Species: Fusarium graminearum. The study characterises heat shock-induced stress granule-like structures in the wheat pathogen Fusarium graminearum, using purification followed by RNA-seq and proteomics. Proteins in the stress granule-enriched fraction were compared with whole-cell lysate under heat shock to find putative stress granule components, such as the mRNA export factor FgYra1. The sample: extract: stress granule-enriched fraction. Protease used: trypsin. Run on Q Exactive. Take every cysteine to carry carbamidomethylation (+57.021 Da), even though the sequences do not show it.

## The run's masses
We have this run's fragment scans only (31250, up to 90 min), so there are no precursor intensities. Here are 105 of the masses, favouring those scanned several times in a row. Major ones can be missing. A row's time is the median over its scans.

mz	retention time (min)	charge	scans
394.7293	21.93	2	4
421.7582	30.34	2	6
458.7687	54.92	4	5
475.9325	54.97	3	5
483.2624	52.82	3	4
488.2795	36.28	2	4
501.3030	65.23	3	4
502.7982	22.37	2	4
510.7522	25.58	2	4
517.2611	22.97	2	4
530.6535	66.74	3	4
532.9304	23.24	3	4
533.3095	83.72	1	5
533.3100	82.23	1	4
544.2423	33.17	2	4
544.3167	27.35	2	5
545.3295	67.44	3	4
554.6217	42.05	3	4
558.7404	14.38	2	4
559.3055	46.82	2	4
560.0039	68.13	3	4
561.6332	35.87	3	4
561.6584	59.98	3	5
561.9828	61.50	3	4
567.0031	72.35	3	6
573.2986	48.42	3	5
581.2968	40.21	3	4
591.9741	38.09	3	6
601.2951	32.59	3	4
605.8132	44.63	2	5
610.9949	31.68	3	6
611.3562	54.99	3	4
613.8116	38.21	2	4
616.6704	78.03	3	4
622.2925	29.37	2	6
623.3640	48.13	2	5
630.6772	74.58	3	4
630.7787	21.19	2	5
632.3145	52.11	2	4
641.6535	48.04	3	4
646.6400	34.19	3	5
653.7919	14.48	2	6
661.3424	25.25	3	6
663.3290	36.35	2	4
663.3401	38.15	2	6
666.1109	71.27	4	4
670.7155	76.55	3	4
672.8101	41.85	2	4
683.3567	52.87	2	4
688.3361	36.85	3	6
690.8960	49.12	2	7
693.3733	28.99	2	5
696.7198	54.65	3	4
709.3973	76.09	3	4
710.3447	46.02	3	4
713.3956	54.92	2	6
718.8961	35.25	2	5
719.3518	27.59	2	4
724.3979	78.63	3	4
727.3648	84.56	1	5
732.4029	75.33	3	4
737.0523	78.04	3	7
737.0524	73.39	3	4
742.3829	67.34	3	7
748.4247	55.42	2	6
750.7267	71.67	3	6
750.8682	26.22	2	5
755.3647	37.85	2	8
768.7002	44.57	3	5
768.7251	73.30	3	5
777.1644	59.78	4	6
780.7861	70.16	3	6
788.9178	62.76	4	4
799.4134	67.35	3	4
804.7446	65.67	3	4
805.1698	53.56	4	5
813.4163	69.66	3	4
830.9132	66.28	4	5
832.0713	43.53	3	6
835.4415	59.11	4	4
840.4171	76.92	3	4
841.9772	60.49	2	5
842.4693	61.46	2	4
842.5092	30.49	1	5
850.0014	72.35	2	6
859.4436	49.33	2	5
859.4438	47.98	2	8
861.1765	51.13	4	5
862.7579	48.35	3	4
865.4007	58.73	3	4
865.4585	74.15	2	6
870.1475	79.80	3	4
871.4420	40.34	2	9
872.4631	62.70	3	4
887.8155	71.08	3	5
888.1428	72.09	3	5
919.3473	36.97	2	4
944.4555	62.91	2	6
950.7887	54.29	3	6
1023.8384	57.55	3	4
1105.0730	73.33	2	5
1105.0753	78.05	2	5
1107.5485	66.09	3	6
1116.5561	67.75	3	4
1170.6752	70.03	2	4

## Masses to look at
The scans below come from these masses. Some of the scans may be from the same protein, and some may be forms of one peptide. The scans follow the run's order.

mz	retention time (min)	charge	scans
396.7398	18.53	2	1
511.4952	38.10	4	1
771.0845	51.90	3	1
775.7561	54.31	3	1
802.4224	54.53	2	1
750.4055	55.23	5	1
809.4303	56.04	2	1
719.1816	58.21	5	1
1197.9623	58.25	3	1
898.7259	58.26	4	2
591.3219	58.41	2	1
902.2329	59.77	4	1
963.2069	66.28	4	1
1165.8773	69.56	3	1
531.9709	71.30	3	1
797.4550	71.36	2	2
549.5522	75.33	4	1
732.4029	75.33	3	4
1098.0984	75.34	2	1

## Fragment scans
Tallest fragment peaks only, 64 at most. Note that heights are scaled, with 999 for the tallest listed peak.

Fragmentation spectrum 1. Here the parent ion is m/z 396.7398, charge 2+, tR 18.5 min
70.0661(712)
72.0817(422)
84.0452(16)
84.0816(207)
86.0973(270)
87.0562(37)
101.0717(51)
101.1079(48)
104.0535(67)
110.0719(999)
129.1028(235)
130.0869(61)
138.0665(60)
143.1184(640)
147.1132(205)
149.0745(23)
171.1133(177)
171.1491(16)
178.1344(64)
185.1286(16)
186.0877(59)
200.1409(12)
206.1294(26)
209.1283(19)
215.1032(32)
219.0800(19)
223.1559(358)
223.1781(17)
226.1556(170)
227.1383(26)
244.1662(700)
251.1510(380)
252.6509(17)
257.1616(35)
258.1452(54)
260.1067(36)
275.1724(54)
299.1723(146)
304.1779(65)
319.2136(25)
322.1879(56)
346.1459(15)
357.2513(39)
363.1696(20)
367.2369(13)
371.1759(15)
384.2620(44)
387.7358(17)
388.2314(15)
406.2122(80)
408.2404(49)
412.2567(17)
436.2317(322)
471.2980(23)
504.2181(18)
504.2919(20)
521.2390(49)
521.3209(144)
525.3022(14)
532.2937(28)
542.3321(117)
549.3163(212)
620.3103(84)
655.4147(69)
Putative peptide: HLANLPK (prob. 0.99)
Source protein: adenosine kinase (FUG_LOCUS245057, A0A4U9ETQ3, Gibberella zeae)
Assignments: 70.0661 -> imm. P | 84.0816 -> imm. K-NH3 | 86.0973 -> imm. L/I | 87.0562 -> imm. N | 101.1079 -> imm. K | 110.0719 -> imm. H | 129.1028 -> y1-H2O+ | 130.0869 -> y1-NH3+ | 147.1132 -> y1+ | 185.1286 -> int. LA | 186.0877 -> int. AN | 223.1559 -> a2+ | 226.1556 -> y2-H2O+ | 227.1383 -> y2-NH3+ | 244.1662 -> y2+ | 251.1510 -> b2+ | 299.1723 -> int. LAN | 304.1779 -> b3-H2O+ | 322.1879 -> b3+ | 357.2513 -> y3+ | 387.7358 -> p-H2O++ | 388.2314 -> p-NH3++ | 412.2567 -> int. LANL | 436.2317 -> b4+ | 471.2980 -> y4+ | 521.3209 -> a5+ | 525.3022 -> y5-NH3+ | 532.2937 -> b5-NH3+ | 542.3321 -> y5+ | 549.3163 -> b5+ | 655.4147 -> y6+

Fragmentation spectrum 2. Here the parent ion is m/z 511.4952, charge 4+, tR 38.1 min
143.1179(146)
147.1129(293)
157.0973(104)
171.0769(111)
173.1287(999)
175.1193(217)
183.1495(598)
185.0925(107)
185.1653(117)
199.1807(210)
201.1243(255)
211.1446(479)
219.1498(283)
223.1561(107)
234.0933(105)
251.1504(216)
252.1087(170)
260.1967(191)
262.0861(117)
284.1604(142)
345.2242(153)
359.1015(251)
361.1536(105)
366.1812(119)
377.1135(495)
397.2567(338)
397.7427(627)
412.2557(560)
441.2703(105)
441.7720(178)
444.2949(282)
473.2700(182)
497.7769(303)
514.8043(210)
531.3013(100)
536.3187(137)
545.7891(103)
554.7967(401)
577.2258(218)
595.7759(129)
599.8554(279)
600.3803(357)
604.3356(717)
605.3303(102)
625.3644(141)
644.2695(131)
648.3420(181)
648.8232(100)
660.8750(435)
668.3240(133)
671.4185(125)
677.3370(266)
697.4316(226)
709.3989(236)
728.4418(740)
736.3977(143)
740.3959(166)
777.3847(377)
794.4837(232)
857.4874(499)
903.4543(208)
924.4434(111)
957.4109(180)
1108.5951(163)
Putative peptide: SLCTDLGAANHYDLDHLK (prob. 0.99)
Source protein: adenosine kinase (FUG_LOCUS245057, A0A4U9ETQ3, Gibberella zeae)
Assignments: 147.1129 -> y1+ | 173.1287 -> a2+ | 201.1243 -> b2+ | 260.1967 -> y2+ | 359.1015 -> int. CTD-H2O | 361.1536 -> b3+ | 377.1135 -> int. CTD | 397.2567 -> y3+ | 577.2258 -> b5+ | 625.3644 -> y5+ | 648.8232 -> y11++ | 668.3240 -> y12-H2O++ | 677.3370 -> y12++ | 740.3959 -> y6+ | 903.4543 -> y7+
Another precursor seems to contribute: LPLVGGHEGAGVVVAR, 3+, precursor 510.96. Ions: 175.1193 -> y1+ | 211.1446 -> b2+ | 345.2242 -> y3+ | 444.2949 -> y4+ | 600.3803 -> y6+ | 671.4185 -> y7+ | 728.4418 -> y8+ | 857.4874 -> y9+

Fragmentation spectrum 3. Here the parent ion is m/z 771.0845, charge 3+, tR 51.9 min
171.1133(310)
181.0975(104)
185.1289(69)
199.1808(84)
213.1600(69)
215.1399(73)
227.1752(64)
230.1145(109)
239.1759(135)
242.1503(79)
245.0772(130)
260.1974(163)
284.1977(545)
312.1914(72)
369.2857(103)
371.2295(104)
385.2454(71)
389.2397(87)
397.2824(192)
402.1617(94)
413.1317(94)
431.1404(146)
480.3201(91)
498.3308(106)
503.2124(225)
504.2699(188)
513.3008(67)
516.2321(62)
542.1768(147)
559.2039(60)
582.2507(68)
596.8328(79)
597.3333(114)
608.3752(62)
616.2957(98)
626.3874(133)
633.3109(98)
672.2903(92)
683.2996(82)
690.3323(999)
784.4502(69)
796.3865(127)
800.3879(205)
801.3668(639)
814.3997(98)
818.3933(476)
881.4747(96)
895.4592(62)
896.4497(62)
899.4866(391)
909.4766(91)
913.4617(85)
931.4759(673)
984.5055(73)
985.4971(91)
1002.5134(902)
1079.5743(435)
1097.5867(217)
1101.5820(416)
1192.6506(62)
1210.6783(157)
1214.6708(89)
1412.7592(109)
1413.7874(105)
Putative peptide: VAIITQGTDPTLVAIQGEDEIK (prob. 0.99)
Source protein: adenosine kinase (FUG_LOCUS245057, A0A4U9ETQ3, Gibberella zeae)
Assignments: 171.1133 -> b2+ | 185.1289 -> int. AI | 199.1808 -> int. II-CO | 213.1600 -> int. LV | 215.1399 -> int. IT | 227.1752 -> int. II | 230.1145 -> int. TQ | 242.1503 -> int. IQ | 245.0772 -> int. ED | 260.1974 -> y2+ | 284.1977 -> b3+ | 312.1914 -> int. PTL | 369.2857 -> a4+ | 371.2295 -> y3-H2O+ | 385.2454 -> int. TLVA | 389.2397 -> y3+ | 397.2824 -> b4+ | 402.1617 -> int. QGTD | 431.1404 -> int. GEDE | 480.3201 -> b5-H2O+ | 498.3308 -> b5+ | 504.2699 -> y4+ | 608.3752 -> b6-H2O+ | 626.3874 -> b6+ | 633.3109 -> y5+ | 690.3323 -> y6+ | 800.3879 -> y7-H2O+ | 801.3668 -> y7-NH3+ | 818.3933 -> y7+ | 881.4747 -> b9-H2O+ | 899.4866 -> b9+ | 913.4617 -> y8-H2O+ | 931.4759 -> y8+ | 984.5055 -> y9-H2O+ | 1002.5134 -> y9+ | 1079.5743 -> b11-H2O+ | 1097.5867 -> b11+ | 1101.5820 -> y10+ | 1192.6506 -> b12-H2O+ | 1210.6783 -> b12+ | 1214.6708 -> y11+ | 1412.7592 -> y13+

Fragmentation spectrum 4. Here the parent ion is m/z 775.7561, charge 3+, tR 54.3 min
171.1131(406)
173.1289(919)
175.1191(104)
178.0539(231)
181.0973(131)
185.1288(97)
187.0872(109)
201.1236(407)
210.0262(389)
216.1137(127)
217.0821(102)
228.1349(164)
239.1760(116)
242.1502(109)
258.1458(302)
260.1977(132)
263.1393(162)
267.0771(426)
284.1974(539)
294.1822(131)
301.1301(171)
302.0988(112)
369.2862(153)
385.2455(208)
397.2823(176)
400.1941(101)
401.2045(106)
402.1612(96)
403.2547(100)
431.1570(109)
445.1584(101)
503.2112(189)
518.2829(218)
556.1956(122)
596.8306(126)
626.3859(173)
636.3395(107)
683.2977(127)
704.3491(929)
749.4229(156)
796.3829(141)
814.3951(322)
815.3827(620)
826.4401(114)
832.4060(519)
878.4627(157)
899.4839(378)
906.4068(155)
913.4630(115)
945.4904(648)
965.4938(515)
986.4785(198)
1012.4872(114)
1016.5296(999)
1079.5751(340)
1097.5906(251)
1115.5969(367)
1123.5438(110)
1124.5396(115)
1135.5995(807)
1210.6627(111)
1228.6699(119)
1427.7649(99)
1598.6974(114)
Against scan 3, this peptide measures about 14.01 Da heavier. Recurring here: that scan's b2+, b3+, b4+, b6+, b9+, b11+, b12+ and y2+. Shifted by that mass: scan 3's y3+ to 403.2547, y4+ to 518.2829, y6+ to 704.3491, y7+ to 832.4060, y8+ to 945.4904.
Putative peptide: VAIITQGTDPTLVAIQGEDE[Methyl]IK (prob. 0.90)
Source protein: adenosine kinase (FUG_LOCUS245057, A0A4U9ETQ3, Gibberella zeae)
Assignments: 171.1131 -> b2+ | 185.1288 -> int. AI | 217.0821 -> int. TD | 242.1502 -> int. IQ | 260.1977 -> y2+ | 284.1974 -> b3+ | 302.0988 -> int. GED | 369.2862 -> a4+ | 385.2455 -> y3-H2O+ | 397.2823 -> b4+ | 402.1612 -> int. QGTD | 403.2547 -> y3+ | 445.1584 -> int. GEDE[Methyl] | 518.2829 -> y4+ | 626.3859 -> b6+ | 704.3491 -> y6+ | 814.3951 -> y7-H2O+ | 815.3827 -> y7-NH3+ | 832.4060 -> y7+ | 899.4839 -> b9+ | 945.4904 -> y8+ | 1016.5296 -> y9+ | 1079.5751 -> b11-H2O+ | 1097.5906 -> b11+ | 1115.5969 -> y10+ | 1210.6627 -> b12+ | 1228.6699 -> y11+

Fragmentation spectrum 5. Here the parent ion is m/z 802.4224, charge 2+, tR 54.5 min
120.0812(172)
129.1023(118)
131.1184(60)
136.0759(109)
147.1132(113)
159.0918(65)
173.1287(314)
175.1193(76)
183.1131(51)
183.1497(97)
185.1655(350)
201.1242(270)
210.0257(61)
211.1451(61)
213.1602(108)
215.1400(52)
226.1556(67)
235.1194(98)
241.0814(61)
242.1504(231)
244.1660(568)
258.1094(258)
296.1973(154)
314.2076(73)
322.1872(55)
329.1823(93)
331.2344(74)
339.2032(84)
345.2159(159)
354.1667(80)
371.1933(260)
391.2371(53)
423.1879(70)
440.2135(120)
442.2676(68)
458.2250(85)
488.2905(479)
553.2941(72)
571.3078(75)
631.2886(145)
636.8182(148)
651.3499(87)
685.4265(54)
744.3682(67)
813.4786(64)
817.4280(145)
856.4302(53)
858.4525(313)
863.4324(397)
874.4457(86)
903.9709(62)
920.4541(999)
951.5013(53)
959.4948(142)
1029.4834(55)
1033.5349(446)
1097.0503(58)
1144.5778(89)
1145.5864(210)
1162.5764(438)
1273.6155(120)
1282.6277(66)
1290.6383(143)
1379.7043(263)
Putative peptide: LSIQELGPS[Formyl]YPFPK (prob. 0.90)
Source protein: adenosine kinase (FUG_LOCUS245057, A0A4U9ETQ3, Gibberella zeae)
Assignments: 120.0812 -> imm. F | 129.1023 -> y1-H2O+ | 136.0759 -> imm. Y | 147.1132 -> y1+ | 173.1287 -> a2+ | 183.1131 -> b2-H2O+ | 201.1242 -> b2+ | 226.1556 -> y2-H2O+ | 242.1504 -> int. IQ | 244.1660 -> y2+ | 258.1094 -> int. QE | 296.1973 -> b3-H2O+ | 314.2076 -> b3+ | 329.1823 -> int. SIQ | 371.1933 -> int. IQE | 391.2371 -> y3+ | 442.2676 -> b4+ | 458.2250 -> int. SIQE | 488.2905 -> y4+ | 553.2941 -> b5-H2O+ | 571.3078 -> b5+ | 636.8182 -> y11-H2O++ | 651.3499 -> y5+ | 863.4324 -> y7+ | 920.4541 -> y8+ | 1033.5349 -> y9+ | 1144.5778 -> y10-H2O+ | 1162.5764 -> y10+ | 1273.6155 -> y11-NH3+ | 1290.6383 -> y11+

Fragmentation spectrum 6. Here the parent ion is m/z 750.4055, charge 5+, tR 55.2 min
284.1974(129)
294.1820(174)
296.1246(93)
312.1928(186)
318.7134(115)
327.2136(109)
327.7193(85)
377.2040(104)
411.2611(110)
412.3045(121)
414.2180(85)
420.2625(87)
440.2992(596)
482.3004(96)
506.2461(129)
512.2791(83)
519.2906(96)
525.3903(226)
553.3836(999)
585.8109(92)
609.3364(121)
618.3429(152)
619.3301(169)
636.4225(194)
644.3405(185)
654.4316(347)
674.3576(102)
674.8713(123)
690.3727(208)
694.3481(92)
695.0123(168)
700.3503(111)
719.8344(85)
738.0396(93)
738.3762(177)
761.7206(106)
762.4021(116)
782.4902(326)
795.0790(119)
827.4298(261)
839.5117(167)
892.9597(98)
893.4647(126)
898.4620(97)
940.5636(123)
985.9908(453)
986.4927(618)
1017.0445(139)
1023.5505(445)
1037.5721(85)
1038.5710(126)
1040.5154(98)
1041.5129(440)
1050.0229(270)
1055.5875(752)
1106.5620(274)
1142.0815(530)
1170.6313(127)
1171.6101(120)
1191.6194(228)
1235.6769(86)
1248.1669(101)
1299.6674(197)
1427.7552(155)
Putative peptide: RVAIITQGTDPTLVAIQGEDEIKEFPVHAIETEK (prob. 0.99)
Source protein: adenosine kinase (FUG_LOCUS245057, A0A4U9ETQ3, Gibberella zeae)
Assignments: 284.1974 -> int. VAI | 294.1820 -> int. PTL-H2O | 312.1928 -> int. PTL | 318.7134 -> b6-H2O++ | 327.2136 -> b3+ | 327.7193 -> b6++ | 377.2040 -> y3+ | 411.2611 -> int. PTLV | 412.3045 -> a4+ | 414.2180 -> y7++ | 420.2625 -> b8++ | 440.2992 -> b4+ | 482.3004 -> int. PTLVA | 506.2461 -> y4+ | 512.2791 -> y9++ | 519.2906 -> b10-H2O++ | 525.3903 -> a5+ | 553.3836 -> b5+ | 585.8109 -> y10++ | 618.3429 -> b12-H2O++ | 619.3301 -> y5+ | 636.4225 -> b6-H2O+ | 654.4316 -> b6+ | 690.3727 -> y6+ | 700.3503 -> y18+++ | 738.0396 -> y19+++ | 738.3762 -> y19+++ 13C | 761.7206 -> y20+++ | 782.4902 -> b7+ | 827.4298 -> y7+ | 839.5117 -> b8+ | 892.9597 -> y15++ | 893.4647 -> y15++ 13C | 940.5636 -> b9+ | 985.9908 -> y17++ | 986.4927 -> y17++ 13C | 1023.5505 -> y9+ | 1037.5721 -> b10-H2O+ | 1041.5129 -> y18-NH3++ | 1050.0229 -> y18++ | 1055.5875 -> b10+ | 1106.5620 -> y19++ | 1142.0815 -> y20++ | 1191.6194 -> y21++ | 1235.6769 -> b12-H2O+ | 1248.1669 -> y22++ | 1299.6674 -> y11+ | 1427.7552 -> y12+

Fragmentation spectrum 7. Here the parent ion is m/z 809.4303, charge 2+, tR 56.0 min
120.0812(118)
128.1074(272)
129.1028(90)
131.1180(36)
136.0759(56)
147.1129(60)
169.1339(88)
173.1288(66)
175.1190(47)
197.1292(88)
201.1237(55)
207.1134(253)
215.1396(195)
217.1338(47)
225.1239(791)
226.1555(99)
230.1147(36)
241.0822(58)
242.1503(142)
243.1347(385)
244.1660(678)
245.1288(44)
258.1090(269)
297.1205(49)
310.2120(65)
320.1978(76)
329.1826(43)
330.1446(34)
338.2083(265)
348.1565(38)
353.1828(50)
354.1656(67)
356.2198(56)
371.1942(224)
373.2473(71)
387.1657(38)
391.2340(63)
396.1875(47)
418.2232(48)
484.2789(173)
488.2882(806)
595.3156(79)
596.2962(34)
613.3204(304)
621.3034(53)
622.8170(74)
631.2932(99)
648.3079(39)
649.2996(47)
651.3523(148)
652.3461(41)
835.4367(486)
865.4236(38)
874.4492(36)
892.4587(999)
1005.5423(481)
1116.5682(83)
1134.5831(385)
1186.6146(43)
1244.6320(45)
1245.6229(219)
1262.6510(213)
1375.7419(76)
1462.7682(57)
Relative to scan 5, this peptide measures about 14.02 Da heavier. Recurring here: that scan's y1+, y2+, y3+, y4+ and y5+.
Putative peptide: [Acetyl]-LSIQELGPSYPFPK (prob. 0.85) / anything else (prob. 0.15)
Source protein: adenosine kinase (FUG_LOCUS245057, A0A4U9ETQ3, Gibberella zeae)
Assignments: 120.0812 -> imm. F | 128.1074 -> a1+ | 129.1028 -> y1-H2O+ | 136.0759 -> imm. Y | 147.1129 -> y1+ | 173.1288 -> int. SI-CO | 201.1237 -> int. SI | 215.1396 -> a2+ | 217.1338 -> int. PF-CO | 225.1239 -> b2-H2O+ | 226.1555 -> y2-H2O+ | 230.1147 -> int. QE-CO | 242.1503 -> int. IQ | 243.1347 -> b2+ | 244.1660 -> y2+ | 245.1288 -> int. PF | 258.1090 -> int. QE | 329.1826 -> int. SIQ | 330.1446 -> int. PSY-H2O | 338.2083 -> b3-H2O+ | 348.1565 -> int. PSY | 353.1828 -> int. IQE-H2O | 356.2198 -> b3+ | 371.1942 -> int. IQE | 391.2340 -> y3+ | 418.2232 -> y7++ | 484.2789 -> b4+ | 488.2882 -> y4+ | 595.3156 -> b5-H2O+ | 596.2962 -> b5-NH3+ | 613.3204 -> b5+ | 622.8170 -> y11-H2O++ | 651.3523 -> y5+ | 835.4367 -> y7+ | 874.4492 -> y8-H2O+ | 892.4587 -> y8+ | 1005.5423 -> y9+ | 1116.5682 -> y10-H2O+ | 1134.5831 -> y10+ | 1244.6320 -> y11-H2O+ | 1245.6229 -> y11-NH3+ | 1262.6510 -> y11+ | 1375.7419 -> y12+ | 1462.7682 -> y13+

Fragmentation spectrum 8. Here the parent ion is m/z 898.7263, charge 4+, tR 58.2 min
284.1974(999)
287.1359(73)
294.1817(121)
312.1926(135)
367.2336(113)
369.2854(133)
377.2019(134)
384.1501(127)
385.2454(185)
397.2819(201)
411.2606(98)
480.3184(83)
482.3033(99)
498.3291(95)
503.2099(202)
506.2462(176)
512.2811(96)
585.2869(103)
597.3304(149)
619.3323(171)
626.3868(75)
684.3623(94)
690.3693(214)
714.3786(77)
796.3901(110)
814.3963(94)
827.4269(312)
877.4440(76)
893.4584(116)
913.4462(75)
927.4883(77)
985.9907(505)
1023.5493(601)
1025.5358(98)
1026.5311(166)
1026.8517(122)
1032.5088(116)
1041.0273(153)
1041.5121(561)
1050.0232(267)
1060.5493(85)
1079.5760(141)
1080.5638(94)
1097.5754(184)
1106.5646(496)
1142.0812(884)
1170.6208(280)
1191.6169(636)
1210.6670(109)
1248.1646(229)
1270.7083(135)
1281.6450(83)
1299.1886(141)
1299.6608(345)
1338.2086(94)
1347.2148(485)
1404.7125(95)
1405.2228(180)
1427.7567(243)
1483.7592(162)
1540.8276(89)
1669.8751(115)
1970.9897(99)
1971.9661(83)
Compared with scan 6, the neutral mass is about 156.12 Da lighter. The peaks in common include scan 6's y11+, y12+, y17++, y18++, y19++, y20++, y21++ and y22++. Shifted by that mass: scan 6's b6+ to 498.3291 (b5+ here), b7+ to 626.3868 (b6+ here).
Putative peptide: VAIITQGTDPTLVAIQGEDEIKEFPVHAIETEK (prob. 0.99)
Source protein: adenosine kinase (FUG_LOCUS245057, A0A4U9ETQ3, Gibberella zeae)
Assignments: 284.1974 -> b3+ | 287.1359 -> int. TQG | 294.1817 -> int. PTL-H2O | 312.1926 -> int. PTL | 369.2854 -> a4+ | 377.2019 -> y3+ | 385.2454 -> int. TLVA | 397.2819 -> b4+ | 411.2606 -> int. PTLV | 480.3184 -> b5-H2O+ | 498.3291 -> b5+ | 506.2462 -> y4+ | 512.2811 -> y9++ | 619.3323 -> y5+ | 626.3868 -> b6+ | 690.3693 -> y6+ | 714.3786 -> y12++ | 827.4269 -> y7+ | 985.9907 -> y17++ | 1023.5493 -> y9+ | 1041.0273 -> y18-H2O++ | 1041.5121 -> y18-NH3++ | 1050.0232 -> y18++ | 1079.5760 -> b11-H2O+ | 1080.5638 -> b11-NH3+ | 1097.5754 -> b11+ | 1106.5646 -> y19++ | 1142.0812 -> y20++ | 1170.6208 -> y10+ | 1191.6169 -> y21++ | 1210.6670 -> b12+ | 1248.1646 -> y22++ | 1281.6450 -> y11-H2O+ | 1299.6608 -> y11+ | 1338.2086 -> y24-H2O++ | 1347.2148 -> y24++ | 1404.7125 -> y25++ | 1405.2228 -> y25++ 13C | 1427.7567 -> y12+ | 1483.7592 -> y27++ | 1540.8276 -> y13+ | 1669.8751 -> y14+ | 1970.9897 -> y17+

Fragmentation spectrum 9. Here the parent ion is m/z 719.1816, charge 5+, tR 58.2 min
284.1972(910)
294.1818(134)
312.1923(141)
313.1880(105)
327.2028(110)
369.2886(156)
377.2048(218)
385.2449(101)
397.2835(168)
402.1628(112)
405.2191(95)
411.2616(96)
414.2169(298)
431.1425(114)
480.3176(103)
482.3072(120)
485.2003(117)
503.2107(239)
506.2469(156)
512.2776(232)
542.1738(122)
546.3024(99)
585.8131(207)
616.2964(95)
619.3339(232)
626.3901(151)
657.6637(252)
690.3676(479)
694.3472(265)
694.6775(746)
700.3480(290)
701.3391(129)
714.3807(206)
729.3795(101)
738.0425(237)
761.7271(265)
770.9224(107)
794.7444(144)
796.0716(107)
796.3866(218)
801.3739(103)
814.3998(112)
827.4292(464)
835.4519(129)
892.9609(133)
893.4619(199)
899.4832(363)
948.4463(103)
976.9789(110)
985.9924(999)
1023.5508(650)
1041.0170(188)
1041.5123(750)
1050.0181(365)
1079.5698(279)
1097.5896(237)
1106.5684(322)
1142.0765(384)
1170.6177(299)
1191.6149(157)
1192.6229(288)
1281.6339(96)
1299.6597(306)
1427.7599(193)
Same neutral mass as scan 8, at another charge and at about the same time. The peaks in common include that scan's y11+, y12+, y12++, y17++, y18++, y19++, y20++ and y21++.
Putative peptide: VAIITQGTDPTLVAIQGEDEIKEFPVHAIETEK (prob. 0.99)
Source protein: adenosine kinase (FUG_LOCUS245057, A0A4U9ETQ3, Gibberella zeae)
Assignments: 284.1972 -> b3+ | 294.1818 -> int. PTL-H2O | 312.1923 -> int. PTL | 313.1880 -> int. AIQ | 369.2886 -> a4+ | 377.2048 -> y3+ | 385.2449 -> int. TLVA | 397.2835 -> b4+ | 402.1628 -> int. QGTD | 411.2616 -> int. PTLV | 414.2169 -> y7++ | 431.1425 -> int. GEDE | 480.3176 -> b5-H2O+ | 506.2469 -> y4+ | 512.2776 -> y9++ | 585.8131 -> y10++ | 619.3339 -> y5+ | 626.3901 -> b6+ | 657.6637 -> y17+++ | 690.3676 -> y6+ | 700.3480 -> y18+++ | 714.3807 -> y12++ | 738.0425 -> y19+++ | 761.7271 -> y20+++ | 770.9224 -> y13++ | 794.7444 -> y21+++ | 827.4292 -> y7+ | 835.4519 -> y14++ | 892.9609 -> y15++ | 893.4619 -> y15++ 13C | 899.4832 -> b9+ | 976.9789 -> y17-H2O++ | 985.9924 -> y17++ | 1023.5508 -> y9+ | 1041.0170 -> y18-H2O++ | 1041.5123 -> y18-NH3++ | 1050.0181 -> y18++ | 1079.5698 -> b11-H2O+ | 1097.5896 -> b11+ | 1106.5684 -> y19++ | 1142.0765 -> y20++ | 1170.6177 -> y10+ | 1191.6149 -> y21++ | 1281.6339 -> y11-H2O+ | 1299.6597 -> y11+ | 1427.7599 -> y12+

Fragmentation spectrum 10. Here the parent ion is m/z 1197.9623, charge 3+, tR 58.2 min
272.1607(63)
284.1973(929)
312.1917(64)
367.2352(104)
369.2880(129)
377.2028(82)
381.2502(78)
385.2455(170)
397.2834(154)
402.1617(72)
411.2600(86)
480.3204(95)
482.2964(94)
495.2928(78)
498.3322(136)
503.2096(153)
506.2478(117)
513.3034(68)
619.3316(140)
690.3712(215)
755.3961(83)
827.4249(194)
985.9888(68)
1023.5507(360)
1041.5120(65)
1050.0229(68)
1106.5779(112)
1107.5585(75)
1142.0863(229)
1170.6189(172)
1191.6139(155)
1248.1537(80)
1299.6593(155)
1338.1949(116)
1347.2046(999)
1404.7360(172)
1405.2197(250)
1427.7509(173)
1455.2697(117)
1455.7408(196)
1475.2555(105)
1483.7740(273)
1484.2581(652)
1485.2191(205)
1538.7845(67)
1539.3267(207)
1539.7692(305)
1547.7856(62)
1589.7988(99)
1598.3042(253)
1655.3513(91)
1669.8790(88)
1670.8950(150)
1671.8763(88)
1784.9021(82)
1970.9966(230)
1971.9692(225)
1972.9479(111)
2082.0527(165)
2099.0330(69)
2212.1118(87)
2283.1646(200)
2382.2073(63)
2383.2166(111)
Same neutral mass as scan 9, at another charge and at about the same time. Shared peaks include that scan's y10+, y11+, y12+, y17++, y18++, y19++, y20++ and y21++.
Putative peptide: VAIITQGTDPTLVAIQGEDEIKEFPVHAIETEK (prob. 0.99)
Source protein: adenosine kinase (FUG_LOCUS245057, A0A4U9ETQ3, Gibberella zeae)
Assignments: 284.1973 -> b3+ | 312.1917 -> int. PTL | 369.2880 -> a4+ | 377.2028 -> y3+ | 385.2455 -> int. TLVA | 397.2834 -> b4+ | 402.1617 -> int. QGTD | 411.2600 -> int. PTLV | 480.3204 -> b5-H2O+ | 482.2964 -> int. PTLVA | 498.3322 -> b5+ | 506.2478 -> y4+ | 619.3316 -> y5+ | 690.3712 -> y6+ | 827.4249 -> y7+ | 985.9888 -> y17++ | 1023.5507 -> y9+ | 1041.5120 -> y18-NH3++ | 1050.0229 -> y18++ | 1106.5779 -> y19++ | 1142.0863 -> y20++ | 1170.6189 -> y10+ | 1191.6139 -> y21++ | 1248.1537 -> y22++ | 1299.6593 -> y11+ | 1338.1949 -> y24-H2O++ | 1347.2046 -> y24++ | 1404.7360 -> y25++ | 1427.7509 -> y12+ | 1455.2697 -> y26++ | 1475.2555 -> y27-NH3++ | 1483.7740 -> y27++ | 1538.7845 -> y28-H2O++ | 1547.7856 -> y28++ | 1589.7988 -> y29-NH3++ | 1598.3042 -> y29++ | 1669.8790 -> y14+ | 1670.8950 -> y14+ 13C | 1784.9021 -> y15+ | 1970.9966 -> y17+ | 2099.0330 -> y18+ | 2212.1118 -> y19+ | 2283.1646 -> y20+ | 2382.2073 -> y21+ | 2383.2166 -> y21+ 13C

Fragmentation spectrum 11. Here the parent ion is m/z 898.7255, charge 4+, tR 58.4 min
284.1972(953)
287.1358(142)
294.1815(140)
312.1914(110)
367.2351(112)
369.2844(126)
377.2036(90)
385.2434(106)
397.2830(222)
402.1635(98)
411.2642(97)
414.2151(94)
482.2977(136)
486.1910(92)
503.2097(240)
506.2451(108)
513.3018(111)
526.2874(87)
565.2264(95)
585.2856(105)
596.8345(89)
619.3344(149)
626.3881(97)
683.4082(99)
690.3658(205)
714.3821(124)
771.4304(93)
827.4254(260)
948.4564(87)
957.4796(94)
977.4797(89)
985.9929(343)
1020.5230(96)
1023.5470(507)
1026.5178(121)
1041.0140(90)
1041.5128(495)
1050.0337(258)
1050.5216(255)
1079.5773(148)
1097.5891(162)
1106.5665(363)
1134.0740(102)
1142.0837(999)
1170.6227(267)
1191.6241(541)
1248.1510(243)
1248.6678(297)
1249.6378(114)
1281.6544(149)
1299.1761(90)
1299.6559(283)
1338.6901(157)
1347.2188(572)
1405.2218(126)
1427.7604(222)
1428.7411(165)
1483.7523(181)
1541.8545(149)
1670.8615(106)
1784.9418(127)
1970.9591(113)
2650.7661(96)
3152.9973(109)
Same neutral mass as scan 9, in a different charge state and at about the same time. Recurring here: that scan's y11+, y12+, y12++, y17++, y18++, y19++, y20++ and y21++.
Putative peptide: VAIITQGTDPTLVAIQGEDEIKEFPVHAIETEK (prob. 0.99)
Source protein: adenosine kinase (FUG_LOCUS245057, A0A4U9ETQ3, Gibberella zeae)
Assignments: 284.1972 -> b3+ | 287.1358 -> int. TQG | 294.1815 -> int. PTL-H2O | 312.1914 -> int. PTL | 369.2844 -> a4+ | 377.2036 -> y3+ | 385.2434 -> int. TLVA | 397.2830 -> b4+ | 402.1635 -> int. QGTD | 411.2642 -> int. PTLV | 414.2151 -> y7++ | 482.2977 -> int. PTLVA | 506.2451 -> y4+ | 619.3344 -> y5+ | 626.3881 -> b6+ | 683.4082 -> b7+ | 690.3658 -> y6+ | 714.3821 -> y12++ | 827.4254 -> y7+ | 948.4564 -> y16-H2O++ | 957.4796 -> y16++ | 977.4797 -> y17-NH3++ | 985.9929 -> y17++ | 1023.5470 -> y9+ | 1041.0140 -> y18-H2O++ | 1041.5128 -> y18-NH3++ | 1050.0337 -> y18++ | 1079.5773 -> b11-H2O+ | 1097.5891 -> b11+ | 1106.5665 -> y19++ | 1142.0837 -> y20++ | 1170.6227 -> y10+ | 1191.6241 -> y21++ | 1248.1510 -> y22++ | 1281.6544 -> y11-H2O+ | 1299.6559 -> y11+ | 1338.6901 -> y24-NH3++ | 1347.2188 -> y24++ | 1427.7604 -> y12+ | 1483.7523 -> y27++ | 1784.9418 -> y15+ | 1970.9591 -> y17+

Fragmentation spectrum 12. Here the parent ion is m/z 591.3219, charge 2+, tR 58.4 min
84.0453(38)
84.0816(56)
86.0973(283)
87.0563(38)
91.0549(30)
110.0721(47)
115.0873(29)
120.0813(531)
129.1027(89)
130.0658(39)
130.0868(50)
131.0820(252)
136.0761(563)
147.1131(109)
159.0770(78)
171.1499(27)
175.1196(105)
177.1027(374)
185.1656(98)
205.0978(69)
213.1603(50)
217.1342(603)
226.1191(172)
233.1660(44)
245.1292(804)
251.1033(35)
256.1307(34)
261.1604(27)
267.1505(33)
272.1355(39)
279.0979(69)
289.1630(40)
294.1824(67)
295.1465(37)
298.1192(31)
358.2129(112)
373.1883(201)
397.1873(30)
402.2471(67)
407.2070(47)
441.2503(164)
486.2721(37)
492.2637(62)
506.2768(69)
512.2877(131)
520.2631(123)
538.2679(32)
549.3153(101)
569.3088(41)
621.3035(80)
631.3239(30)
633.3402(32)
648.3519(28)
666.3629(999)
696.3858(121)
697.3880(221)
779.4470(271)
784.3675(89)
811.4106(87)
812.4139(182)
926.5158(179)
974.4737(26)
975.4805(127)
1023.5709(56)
Putative peptide: SAPFIPQFFK (prob. 0.99)
Source protein: adenosine kinase (FUG_LOCUS245057, A0A4U9ETQ3, Gibberella zeae)
Assignments: 84.0453 -> imm. Q-NH3 | 84.0816 -> imm. K-NH3 | 86.0973 -> imm. L/I | 120.0813 -> imm. F | 129.1027 -> y1-H2O+ | 130.0868 -> y1-NH3+ | 131.0820 -> a2+ | 147.1131 -> y1+ | 159.0770 -> b2+ | 256.1307 -> b3+ | 294.1824 -> y2+ | 358.2129 -> int. PFI | 373.1883 -> int. PQF | 441.2503 -> y3+ | 486.2721 -> int. FIPQ | 512.2877 -> y8++ | 569.3088 -> y4+ | 666.3629 -> y5+ | 779.4470 -> y6+ | 926.5158 -> y7+ | 1023.5709 -> y8+

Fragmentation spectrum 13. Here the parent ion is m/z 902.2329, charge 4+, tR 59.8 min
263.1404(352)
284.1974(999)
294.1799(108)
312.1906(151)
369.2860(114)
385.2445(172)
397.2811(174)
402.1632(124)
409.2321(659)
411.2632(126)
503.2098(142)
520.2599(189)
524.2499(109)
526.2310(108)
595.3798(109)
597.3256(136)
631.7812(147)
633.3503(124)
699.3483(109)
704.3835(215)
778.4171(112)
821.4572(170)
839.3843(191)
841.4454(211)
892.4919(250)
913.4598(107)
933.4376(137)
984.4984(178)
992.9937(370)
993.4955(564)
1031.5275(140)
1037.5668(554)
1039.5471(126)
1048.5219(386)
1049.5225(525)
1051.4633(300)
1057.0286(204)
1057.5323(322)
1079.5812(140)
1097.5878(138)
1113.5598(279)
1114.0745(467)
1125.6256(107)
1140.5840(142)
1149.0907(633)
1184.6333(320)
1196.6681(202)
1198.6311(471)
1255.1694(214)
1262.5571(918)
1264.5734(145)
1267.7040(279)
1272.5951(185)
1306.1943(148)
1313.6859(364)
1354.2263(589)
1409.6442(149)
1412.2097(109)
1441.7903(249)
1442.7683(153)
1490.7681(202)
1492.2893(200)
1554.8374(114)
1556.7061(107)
Putative peptide: VAIITQGTDPTLVAIQGEDEIKEFPVHAIE[Methyl]TEK (prob. 0.45) / VAIITQGTDPTLVAIQGEDEIKEFPVHAIETE[Methyl]K (prob. 0.45)
Too few site-determining ions to place the modification firmly.
Source protein: adenosine kinase (FUG_LOCUS245057, A0A4U9ETQ3, Gibberella zeae)
Assignments (first sequence): 284.1974 -> b3+ | 294.1799 -> int. PTL-H2O | 312.1906 -> int. PTL | 369.2860 -> a4+ | 385.2445 -> int. TLVA | 397.2811 -> b4+ | 402.1632 -> int. QGTD | 411.2632 -> int. PTLV | 520.2599 -> y4+ | 595.3798 -> int. PTLVAI | 633.3503 -> y5+ | 704.3835 -> y6+ | 841.4454 -> y7+ | 984.4984 -> y17-NH3++ | 992.9937 -> y17++ | 993.4955 -> y17++ 13C | 1037.5668 -> y9+ | 1048.5219 -> y18-NH3++ | 1057.0286 -> y18++ | 1057.5323 -> y18++ 13C | 1079.5812 -> b11-H2O+ | 1097.5878 -> b11+ | 1113.5598 -> y19++ | 1140.5840 -> y20-NH3++ | 1149.0907 -> y20++ | 1184.6333 -> y10+ | 1198.6311 -> y21++ | 1255.1694 -> y22++ | 1313.6859 -> y11+ | 1354.2263 -> y24++ | 1441.7903 -> y12+ | 1442.7683 -> b27-H2O++ | 1490.7681 -> y27++ | 1554.8374 -> y13+

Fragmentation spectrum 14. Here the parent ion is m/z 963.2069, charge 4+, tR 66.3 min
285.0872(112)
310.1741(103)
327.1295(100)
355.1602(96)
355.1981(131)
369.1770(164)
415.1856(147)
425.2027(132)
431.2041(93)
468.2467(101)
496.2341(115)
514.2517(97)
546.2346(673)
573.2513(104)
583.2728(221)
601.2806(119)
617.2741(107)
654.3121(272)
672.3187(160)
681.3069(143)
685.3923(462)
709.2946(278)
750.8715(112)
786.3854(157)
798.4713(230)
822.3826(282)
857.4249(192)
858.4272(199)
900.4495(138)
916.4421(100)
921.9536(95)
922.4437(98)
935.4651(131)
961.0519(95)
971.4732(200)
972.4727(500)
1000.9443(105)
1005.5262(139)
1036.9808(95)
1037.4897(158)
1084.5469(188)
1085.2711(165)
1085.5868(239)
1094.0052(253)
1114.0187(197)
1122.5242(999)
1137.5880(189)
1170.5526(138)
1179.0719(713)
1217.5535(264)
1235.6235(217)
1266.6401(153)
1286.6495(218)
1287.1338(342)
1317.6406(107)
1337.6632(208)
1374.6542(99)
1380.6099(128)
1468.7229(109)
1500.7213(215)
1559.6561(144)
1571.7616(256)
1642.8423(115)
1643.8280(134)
Putative peptide: EVVDASAPFWDYIIGNETEAAAYAESHDLPSKEPK (prob. 0.99)
Source protein: adenosine kinase (FUG_LOCUS245057, A0A4U9ETQ3, Gibberella zeae)
Assignments: 310.1741 -> b3-H2O+ | 355.1981 -> y3-H2O+ | 425.2027 -> b4-H2O+ | 431.2041 -> int. PFW | 496.2341 -> b5-H2O+ | 514.2517 -> b5+ | 546.2346 -> int. PFWD | 583.2728 -> b6-H2O+ | 601.2806 -> b6+ | 654.3121 -> b7-H2O+ | 672.3187 -> b7+ | 685.3923 -> y6+ | 709.2946 -> int. PFWDY | 750.8715 -> y13++ | 786.3854 -> y14++ | 798.4713 -> y7+ | 822.3826 -> int. PFWDYI | 857.4249 -> y16++ | 916.4421 -> b9+ | 921.9536 -> y17++ | 972.4727 -> y18++ | 1036.9808 -> y19++ | 1037.4897 -> y19++ 13C | 1094.0052 -> y20++ | 1114.0187 -> y21-NH3++ | 1122.5242 -> y21++ | 1137.5880 -> y10+ | 1170.5526 -> y22-NH3++ | 1179.0719 -> y22++ | 1217.5535 -> b11+ | 1235.6235 -> y23++ | 1266.6401 -> y11+ | 1337.6632 -> y12+ | 1374.6542 -> y25++ | 1380.6099 -> b12+ | 1500.7213 -> y13+ | 1571.7616 -> y14+

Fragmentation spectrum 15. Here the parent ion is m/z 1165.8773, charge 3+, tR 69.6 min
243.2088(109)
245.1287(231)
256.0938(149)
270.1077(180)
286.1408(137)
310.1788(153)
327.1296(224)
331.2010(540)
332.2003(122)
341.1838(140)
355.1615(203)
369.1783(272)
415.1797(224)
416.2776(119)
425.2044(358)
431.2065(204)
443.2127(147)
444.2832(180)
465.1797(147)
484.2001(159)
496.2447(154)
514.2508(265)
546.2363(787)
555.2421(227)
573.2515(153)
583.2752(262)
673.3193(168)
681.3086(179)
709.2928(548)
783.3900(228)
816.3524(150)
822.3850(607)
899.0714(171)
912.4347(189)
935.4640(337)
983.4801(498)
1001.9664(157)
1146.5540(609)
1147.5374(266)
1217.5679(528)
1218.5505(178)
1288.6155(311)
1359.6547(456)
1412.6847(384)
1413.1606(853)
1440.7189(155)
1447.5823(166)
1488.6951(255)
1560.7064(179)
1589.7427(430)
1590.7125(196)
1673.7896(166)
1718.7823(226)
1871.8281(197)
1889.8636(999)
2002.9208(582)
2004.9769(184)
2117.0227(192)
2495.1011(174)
Relative to scan 14, this peptide measures about 354.19 Da lighter. Shared peaks include scan 14's b5+ and b11+. Moved by the same mass: scan 14's y6+ to 331.2010 (y3+ here), y7+ to 444.2832 (y4+ here), y10+ to 783.3900 (y7+ here), y11+ to 912.4347 (y8+ here), y12+ to 983.4801 (y9+ here).
Putative peptide: EVVDASAPFWDYIIGNETEAAAYAESHDLPSK (prob. 0.99)
Source protein: adenosine kinase (FUG_LOCUS245057, A0A4U9ETQ3, Gibberella zeae)
Assignments: 245.1287 -> int. PF | 286.1408 -> int. VDA | 310.1788 -> b3-H2O+ | 331.2010 -> y3+ | 425.2044 -> b4-H2O+ | 431.2065 -> int. PFW | 443.2127 -> b4+ | 444.2832 -> y4+ | 465.1797 -> int. WDY | 496.2447 -> b5-H2O+ | 514.2508 -> b5+ | 546.2363 -> int. PFWD | 583.2752 -> b6-H2O+ | 709.2928 -> int. PFWDY | 783.3900 -> y7+ | 822.3850 -> int. PFWDYI | 912.4347 -> y8+ | 983.4801 -> y9+ | 1001.9664 -> y19++ | 1146.5540 -> y10+ | 1217.5679 -> b11+ | 1288.6155 -> y12+ | 1359.6547 -> y13+ | 1412.6847 -> y25++ | 1488.6951 -> y14+ | 1589.7427 -> y15+ | 1718.7823 -> y16+ | 1871.8281 -> y18-H2O+ | 1889.8636 -> y18+ | 2002.9208 -> y19+ | 2495.1011 -> b23-H2O+

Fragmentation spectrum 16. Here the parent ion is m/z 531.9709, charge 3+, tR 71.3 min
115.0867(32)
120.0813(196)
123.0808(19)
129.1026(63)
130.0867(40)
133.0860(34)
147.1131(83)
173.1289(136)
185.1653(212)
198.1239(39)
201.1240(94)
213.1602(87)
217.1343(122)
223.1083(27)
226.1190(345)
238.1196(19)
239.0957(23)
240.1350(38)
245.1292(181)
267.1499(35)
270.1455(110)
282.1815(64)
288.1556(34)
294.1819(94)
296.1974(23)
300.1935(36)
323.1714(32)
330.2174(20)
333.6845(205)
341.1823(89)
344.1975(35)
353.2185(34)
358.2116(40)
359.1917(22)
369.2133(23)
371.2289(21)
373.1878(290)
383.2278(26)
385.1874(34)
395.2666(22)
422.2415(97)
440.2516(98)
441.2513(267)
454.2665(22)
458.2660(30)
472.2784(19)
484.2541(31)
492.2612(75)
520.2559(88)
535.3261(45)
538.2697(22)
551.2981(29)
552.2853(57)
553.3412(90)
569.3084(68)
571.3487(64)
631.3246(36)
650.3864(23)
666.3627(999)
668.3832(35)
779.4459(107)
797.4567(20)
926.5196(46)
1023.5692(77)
Relative to scan 12, the neutral mass is about 412.26 Da heavier. Shared peaks include scan 12's y1+, y2+, y3+, y4+, y5+, y6+, y7+ and y8+. Shifted by that mass: that scan's b2+ to 571.3487 (b6+ here).
Putative peptide: VLSLSAPFIPQFFK (prob. 0.99)
Source protein: adenosine kinase (FUG_LOCUS245057, A0A4U9ETQ3, Gibberella zeae)
Assignments: 120.0813 -> imm. F | 129.1026 -> y1-H2O+ | 130.0867 -> y1-NH3+ | 147.1131 -> y1+ | 173.1289 -> int. LS-CO | 185.1653 -> a2+ | 198.1239 -> int. PQ-CO | 201.1240 -> int. LS | 213.1602 -> b2+ | 217.1343 -> int. PF-CO | 226.1190 -> int. PQ | 245.1292 -> int. PF | 270.1455 -> int. SLS-H2O | 282.1815 -> b3-H2O+ | 288.1556 -> int. SLS | 294.1819 -> y2+ | 300.1935 -> b3+ | 333.6845 -> y5++ | 358.2116 -> int. PFI | 359.1917 -> int. SLSA | 369.2133 -> int. LSAP | 373.1878 -> int. PQF | 395.2666 -> b4-H2O+ | 441.2513 -> y3+ | 520.2559 -> int. PQFF | 551.2981 -> y4-H2O+ | 552.2853 -> y4-NH3+ | 553.3412 -> b6-H2O+ | 569.3084 -> y4+ | 571.3487 -> b6+ | 650.3864 -> b7-H2O+ | 666.3627 -> y5+ | 779.4459 -> y6+ | 797.4567 -> b8-H2O+ | 926.5196 -> y7+ | 1023.5692 -> y8+

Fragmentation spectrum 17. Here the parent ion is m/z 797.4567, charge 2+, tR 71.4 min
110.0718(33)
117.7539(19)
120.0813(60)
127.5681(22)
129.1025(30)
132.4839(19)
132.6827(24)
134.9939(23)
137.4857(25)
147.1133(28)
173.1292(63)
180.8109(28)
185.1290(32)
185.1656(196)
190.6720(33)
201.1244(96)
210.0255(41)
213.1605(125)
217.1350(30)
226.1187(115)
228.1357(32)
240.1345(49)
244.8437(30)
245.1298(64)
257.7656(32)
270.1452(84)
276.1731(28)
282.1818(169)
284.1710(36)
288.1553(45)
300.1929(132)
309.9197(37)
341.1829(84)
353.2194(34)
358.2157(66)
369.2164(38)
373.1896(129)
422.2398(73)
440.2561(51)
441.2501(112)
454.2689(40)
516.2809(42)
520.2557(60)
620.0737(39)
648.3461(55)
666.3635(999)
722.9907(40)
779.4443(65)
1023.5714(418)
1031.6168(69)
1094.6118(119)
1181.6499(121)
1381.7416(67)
The same neutral mass as scan 16, at another charge and at about the same time. Recurring here: that scan's b2+, b3+, y1+, y3+, y5+, y6+ and y8+.
Putative peptide: VLSLSAPFIPQFFK (prob. 0.99)
Source protein: adenosine kinase (FUG_LOCUS245057, A0A4U9ETQ3, Gibberella zeae)
Assignments: 120.0813 -> imm. F | 129.1025 -> y1-H2O+ | 147.1133 -> y1+ | 173.1292 -> int. LS-CO | 185.1656 -> a2+ | 201.1244 -> int. LS | 213.1605 -> b2+ | 217.1350 -> int. PF-CO | 226.1187 -> int. PQ | 245.1298 -> int. PF | 270.1452 -> int. SLS-H2O | 276.1731 -> y2-H2O+ | 282.1818 -> b3-H2O+ | 288.1553 -> int. SLS | 300.1929 -> b3+ | 358.2157 -> int. PFI | 369.2164 -> int. LSAP | 373.1896 -> int. PQF | 441.2501 -> y3+ | 520.2557 -> int. PQFF | 666.3635 -> y5+ | 779.4443 -> y6+ | 1023.5714 -> y8+ | 1094.6118 -> y9+ | 1181.6499 -> y10+ | 1381.7416 -> y12+

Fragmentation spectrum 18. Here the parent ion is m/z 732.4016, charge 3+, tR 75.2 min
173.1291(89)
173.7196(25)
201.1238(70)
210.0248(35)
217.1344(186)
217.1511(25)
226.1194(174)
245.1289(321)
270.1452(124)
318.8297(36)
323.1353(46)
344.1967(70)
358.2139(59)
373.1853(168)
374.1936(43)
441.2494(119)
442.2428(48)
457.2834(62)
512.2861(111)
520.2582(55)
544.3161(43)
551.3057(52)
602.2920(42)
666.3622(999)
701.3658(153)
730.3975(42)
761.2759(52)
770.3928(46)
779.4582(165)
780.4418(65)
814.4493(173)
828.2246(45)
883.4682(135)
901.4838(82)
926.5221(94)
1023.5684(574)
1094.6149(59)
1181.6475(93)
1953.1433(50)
Against scan 17, the neutral mass is about 601.28 Da heavier. The peaks in common include that scan's y3+, y5+, y6+, y8+, y9+ and y10+. Moved by the same mass: that scan's b2+ to 814.4493 (b7+ here), b3+ to 901.4838 (b8+ here).
Putative peptide: DNKPFVLSLSAPFIPQFFK (prob. 0.99)
Source protein: adenosine kinase (FUG_LOCUS245057, A0A4U9ETQ3, Gibberella zeae)
Assignments: 173.1291 -> int. LS-CO | 201.1238 -> int. LS | 217.1344 -> int. PF-CO | 226.1194 -> int. PQ | 245.1289 -> int. PF | 344.1967 -> int. PFV | 358.2139 -> int. PFI | 441.2494 -> y3+ | 442.2428 -> b8-H2O++ | 457.2834 -> int. PFVL | 512.2861 -> y8++ | 520.2582 -> int. PQFF | 544.3161 -> int. PFVLS | 551.3057 -> b10++ | 602.2920 -> b5+ | 666.3622 -> y5+ | 701.3658 -> b6+ | 730.3975 -> int. PFIPQF | 779.4582 -> y6+ | 814.4493 -> b7+ | 883.4682 -> b8-H2O+ | 901.4838 -> b8+ | 926.5221 -> y7+ | 1023.5684 -> y8+ | 1094.6149 -> y9+ | 1181.6475 -> y10+

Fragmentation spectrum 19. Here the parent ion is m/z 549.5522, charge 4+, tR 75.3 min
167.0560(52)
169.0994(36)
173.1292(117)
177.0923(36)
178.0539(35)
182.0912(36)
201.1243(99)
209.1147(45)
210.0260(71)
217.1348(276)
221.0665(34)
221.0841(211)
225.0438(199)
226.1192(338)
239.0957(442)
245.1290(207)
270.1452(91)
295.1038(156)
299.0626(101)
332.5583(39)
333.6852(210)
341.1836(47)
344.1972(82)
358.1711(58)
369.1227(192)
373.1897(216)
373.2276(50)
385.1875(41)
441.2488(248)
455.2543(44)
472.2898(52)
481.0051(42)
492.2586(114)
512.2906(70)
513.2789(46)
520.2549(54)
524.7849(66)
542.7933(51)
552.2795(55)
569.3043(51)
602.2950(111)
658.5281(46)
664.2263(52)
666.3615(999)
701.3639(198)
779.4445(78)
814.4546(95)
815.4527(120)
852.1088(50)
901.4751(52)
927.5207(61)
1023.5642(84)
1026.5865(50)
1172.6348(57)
Same neutral mass as scan 18, in a different charge state and at about the same time. Shared peaks include that scan's b6+, b7+, b8+, y3+, y5+, y6+, y8+ and y8++.
Putative peptide: DNKPFVLSLSAPFIPQFFK (prob. 0.99)
Source protein: adenosine kinase (FUG_LOCUS245057, A0A4U9ETQ3, Gibberella zeae)
Assignments: 333.6852 -> y5++ | 344.1972 -> int. PFV | 358.1711 -> b3+ | 373.1897 -> int. PQF | 441.2488 -> y3+ | 455.2543 -> y7-NH3++ | 472.2898 -> int. KPFV | 512.2906 -> y8++ | 520.2549 -> int. PQFF | 542.7933 -> b10-NH3++ | 552.2795 -> y4-NH3+ | 569.3043 -> y4+ | 602.2950 -> b5+ | 666.3615 -> y5+ | 701.3639 -> b6+ | 779.4445 -> y6+ | 814.4546 -> b7+ | 901.4751 -> b8+ | 1023.5642 -> y8+ | 1172.6348 -> b11+

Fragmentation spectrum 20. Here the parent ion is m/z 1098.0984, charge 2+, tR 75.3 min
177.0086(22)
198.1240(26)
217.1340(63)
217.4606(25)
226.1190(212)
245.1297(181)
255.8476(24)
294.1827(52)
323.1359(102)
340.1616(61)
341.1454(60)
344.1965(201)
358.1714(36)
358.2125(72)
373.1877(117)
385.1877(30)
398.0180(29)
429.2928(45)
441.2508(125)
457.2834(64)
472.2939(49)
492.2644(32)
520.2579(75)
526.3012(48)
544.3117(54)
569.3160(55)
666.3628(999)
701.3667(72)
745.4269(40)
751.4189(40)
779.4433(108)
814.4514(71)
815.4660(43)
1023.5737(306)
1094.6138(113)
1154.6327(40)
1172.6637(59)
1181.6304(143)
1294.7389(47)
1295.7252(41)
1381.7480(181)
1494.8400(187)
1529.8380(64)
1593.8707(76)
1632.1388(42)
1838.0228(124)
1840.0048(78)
The same neutral mass as scan 18, at another charge and at about the same time. The peaks in common include that scan's b6+, b7+, y3+, y5+, y6+, y8+, y9+ and y10+.
Putative peptide: DNKPFVLSLSAPFIPQFFK (prob. 0.99)
Source protein: adenosine kinase (FUG_LOCUS245057, A0A4U9ETQ3, Gibberella zeae)
Assignments: 198.1240 -> int. PQ-CO | 217.1340 -> int. PF-CO | 226.1190 -> int. PQ | 245.1297 -> int. PF | 294.1827 -> y2+ | 340.1616 -> b3-H2O+ | 341.1454 -> b3-NH3+ | 344.1965 -> int. PFV | 358.1714 -> b3+ | 358.2125 -> int. PFI | 373.1877 -> int. PQF | 441.2508 -> y3+ | 457.2834 -> int. PFVL | 472.2939 -> int. KPFV | 520.2579 -> int. PQFF | 544.3117 -> int. PFVLS | 569.3160 -> y4+ | 666.3628 -> y5+ | 701.3667 -> b6+ | 779.4433 -> y6+ | 814.4514 -> b7+ | 1023.5737 -> y8+ | 1094.6138 -> y9+ | 1154.6327 -> b11-H2O+ | 1181.6304 -> y10+ | 1294.7389 -> y11+ | 1381.7480 -> y12+ | 1494.8400 -> y13+ | 1529.8380 -> b14+ | 1838.0228 -> y16+

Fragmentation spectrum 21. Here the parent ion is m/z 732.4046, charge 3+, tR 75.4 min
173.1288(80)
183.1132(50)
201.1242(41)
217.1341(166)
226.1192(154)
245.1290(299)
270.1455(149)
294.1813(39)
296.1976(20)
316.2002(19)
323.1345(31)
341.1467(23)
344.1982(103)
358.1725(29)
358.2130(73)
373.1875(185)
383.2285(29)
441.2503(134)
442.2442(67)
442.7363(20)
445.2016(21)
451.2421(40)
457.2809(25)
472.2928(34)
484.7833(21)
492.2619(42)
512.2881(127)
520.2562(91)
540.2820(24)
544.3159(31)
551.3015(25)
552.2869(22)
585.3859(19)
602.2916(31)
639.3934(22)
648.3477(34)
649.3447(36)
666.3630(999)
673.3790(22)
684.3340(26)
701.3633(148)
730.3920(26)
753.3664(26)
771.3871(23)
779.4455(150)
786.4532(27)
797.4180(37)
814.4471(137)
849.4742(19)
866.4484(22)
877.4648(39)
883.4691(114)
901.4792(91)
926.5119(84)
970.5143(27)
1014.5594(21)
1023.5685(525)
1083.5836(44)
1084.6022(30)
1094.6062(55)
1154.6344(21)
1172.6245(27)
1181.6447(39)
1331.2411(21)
Same precursor as scan 18 and at about the same time. The peaks in common include that scan's y3+, y5+, y6+, y7+, y8+, y8++, y9+ and y10+.
Putative peptide: DNKPFVLSLSAPFIPQFFK (prob. 0.99)
Source protein: adenosine kinase (FUG_LOCUS245057, A0A4U9ETQ3, Gibberella zeae)
Assignments: 173.1288 -> int. LS-CO | 183.1132 -> int. LS-H2O | 201.1242 -> int. LS | 217.1341 -> int. PF-CO | 226.1192 -> int. PQ | 245.1290 -> int. PF | 294.1813 -> y2+ | 341.1467 -> b3-NH3+ | 344.1982 -> int. PFV | 358.1725 -> b3+ | 358.2130 -> int. PFI | 373.1875 -> int. PQF | 441.2503 -> y3+ | 451.2421 -> b8++ | 457.2809 -> int. PFVL | 472.2928 -> int. KPFV | 512.2881 -> y8++ | 520.2562 -> int. PQFF | 544.3159 -> int. PFVLS | 551.3015 -> b10++ | 552.2869 -> y4-NH3+ | 602.2916 -> b5+ | 666.3630 -> y5+ | 684.3340 -> b6-NH3+ | 701.3633 -> b6+ | 730.3920 -> int. PFIPQF | 779.4455 -> y6+ | 786.4532 -> a7+ | 797.4180 -> b7-NH3+ | 814.4471 -> b7+ | 883.4691 -> b8-H2O+ | 901.4792 -> b8+ | 926.5119 -> y7+ | 1014.5594 -> b9+ | 1023.5685 -> y8+ | 1083.5836 -> b10-H2O+ | 1094.6062 -> y9+ | 1172.6245 -> b11+ | 1181.6447 -> y10+

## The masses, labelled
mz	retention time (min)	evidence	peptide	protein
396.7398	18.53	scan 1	HLANLPK	adenosine kinase (A0A4U9ETQ3)
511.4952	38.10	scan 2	SLCTDLGAANHYDLDHLK	adenosine kinase (A0A4U9ETQ3)
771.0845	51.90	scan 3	VAIITQGTDPTLVAIQGEDEIK	adenosine kinase (A0A4U9ETQ3)
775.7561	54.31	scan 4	VAIITQGTDPTLVAIQGEDE[Methyl]IK	adenosine kinase (A0A4U9ETQ3)
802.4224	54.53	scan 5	LSIQELGPS[Formyl]YPFPK	adenosine kinase (A0A4U9ETQ3)
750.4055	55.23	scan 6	RVAIITQGTDPTLVAIQGEDEIKEFPVHAIETEK	adenosine kinase (A0A4U9ETQ3)
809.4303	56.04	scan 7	[Acetyl]-LSIQELGPSYPFPK	adenosine kinase (A0A4U9ETQ3)
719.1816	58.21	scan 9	VAIITQGTDPTLVAIQGEDEIKEFPVHAIETEK	adenosine kinase (A0A4U9ETQ3)
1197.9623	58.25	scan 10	VAIITQGTDPTLVAIQGEDEIKEFPVHAIETEK	adenosine kinase (A0A4U9ETQ3)
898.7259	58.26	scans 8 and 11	VAIITQGTDPTLVAIQGEDEIKEFPVHAIETEK	adenosine kinase (A0A4U9ETQ3)
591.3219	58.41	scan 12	SAPFIPQFFK	adenosine kinase (A0A4U9ETQ3)
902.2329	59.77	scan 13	VAIITQGTDPTLVAIQGEDEIKEFPVHAIE[Methyl]TEK (site uncertain)	adenosine kinase (A0A4U9ETQ3)
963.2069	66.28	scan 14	EVVDASAPFWDYIIGNETEAAAYAESHDLPSKEPK	adenosine kinase (A0A4U9ETQ3)
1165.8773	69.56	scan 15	EVVDASAPFWDYIIGNETEAAAYAESHDLPSK	adenosine kinase (A0A4U9ETQ3)
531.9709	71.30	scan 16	VLSLSAPFIPQFFK	adenosine kinase (A0A4U9ETQ3)
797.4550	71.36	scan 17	VLSLSAPFIPQFFK	adenosine kinase (A0A4U9ETQ3)
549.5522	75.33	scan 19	DNKPFVLSLSAPFIPQFFK	adenosine kinase (A0A4U9ETQ3)
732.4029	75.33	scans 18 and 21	DNKPFVLSLSAPFIPQFFK	adenosine kinase (A0A4U9ETQ3)
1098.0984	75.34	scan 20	DNKPFVLSLSAPFIPQFFK	adenosine kinase (A0A4U9ETQ3)

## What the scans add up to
- Scans 1, 2, 3, 4, 5, 6, 7, 8, 9, 10, 11, 12, 13, 14, 15, 16, 17, 18, 19, 20 and 21: 11 peptides of adenosine kinase (FUG_LOCUS245057, A0A4U9ETQ3, Gibberella zeae). These scans cover residues 212-229, 267-320, 325-331, 338-371 and 409-422 of its 428 residues.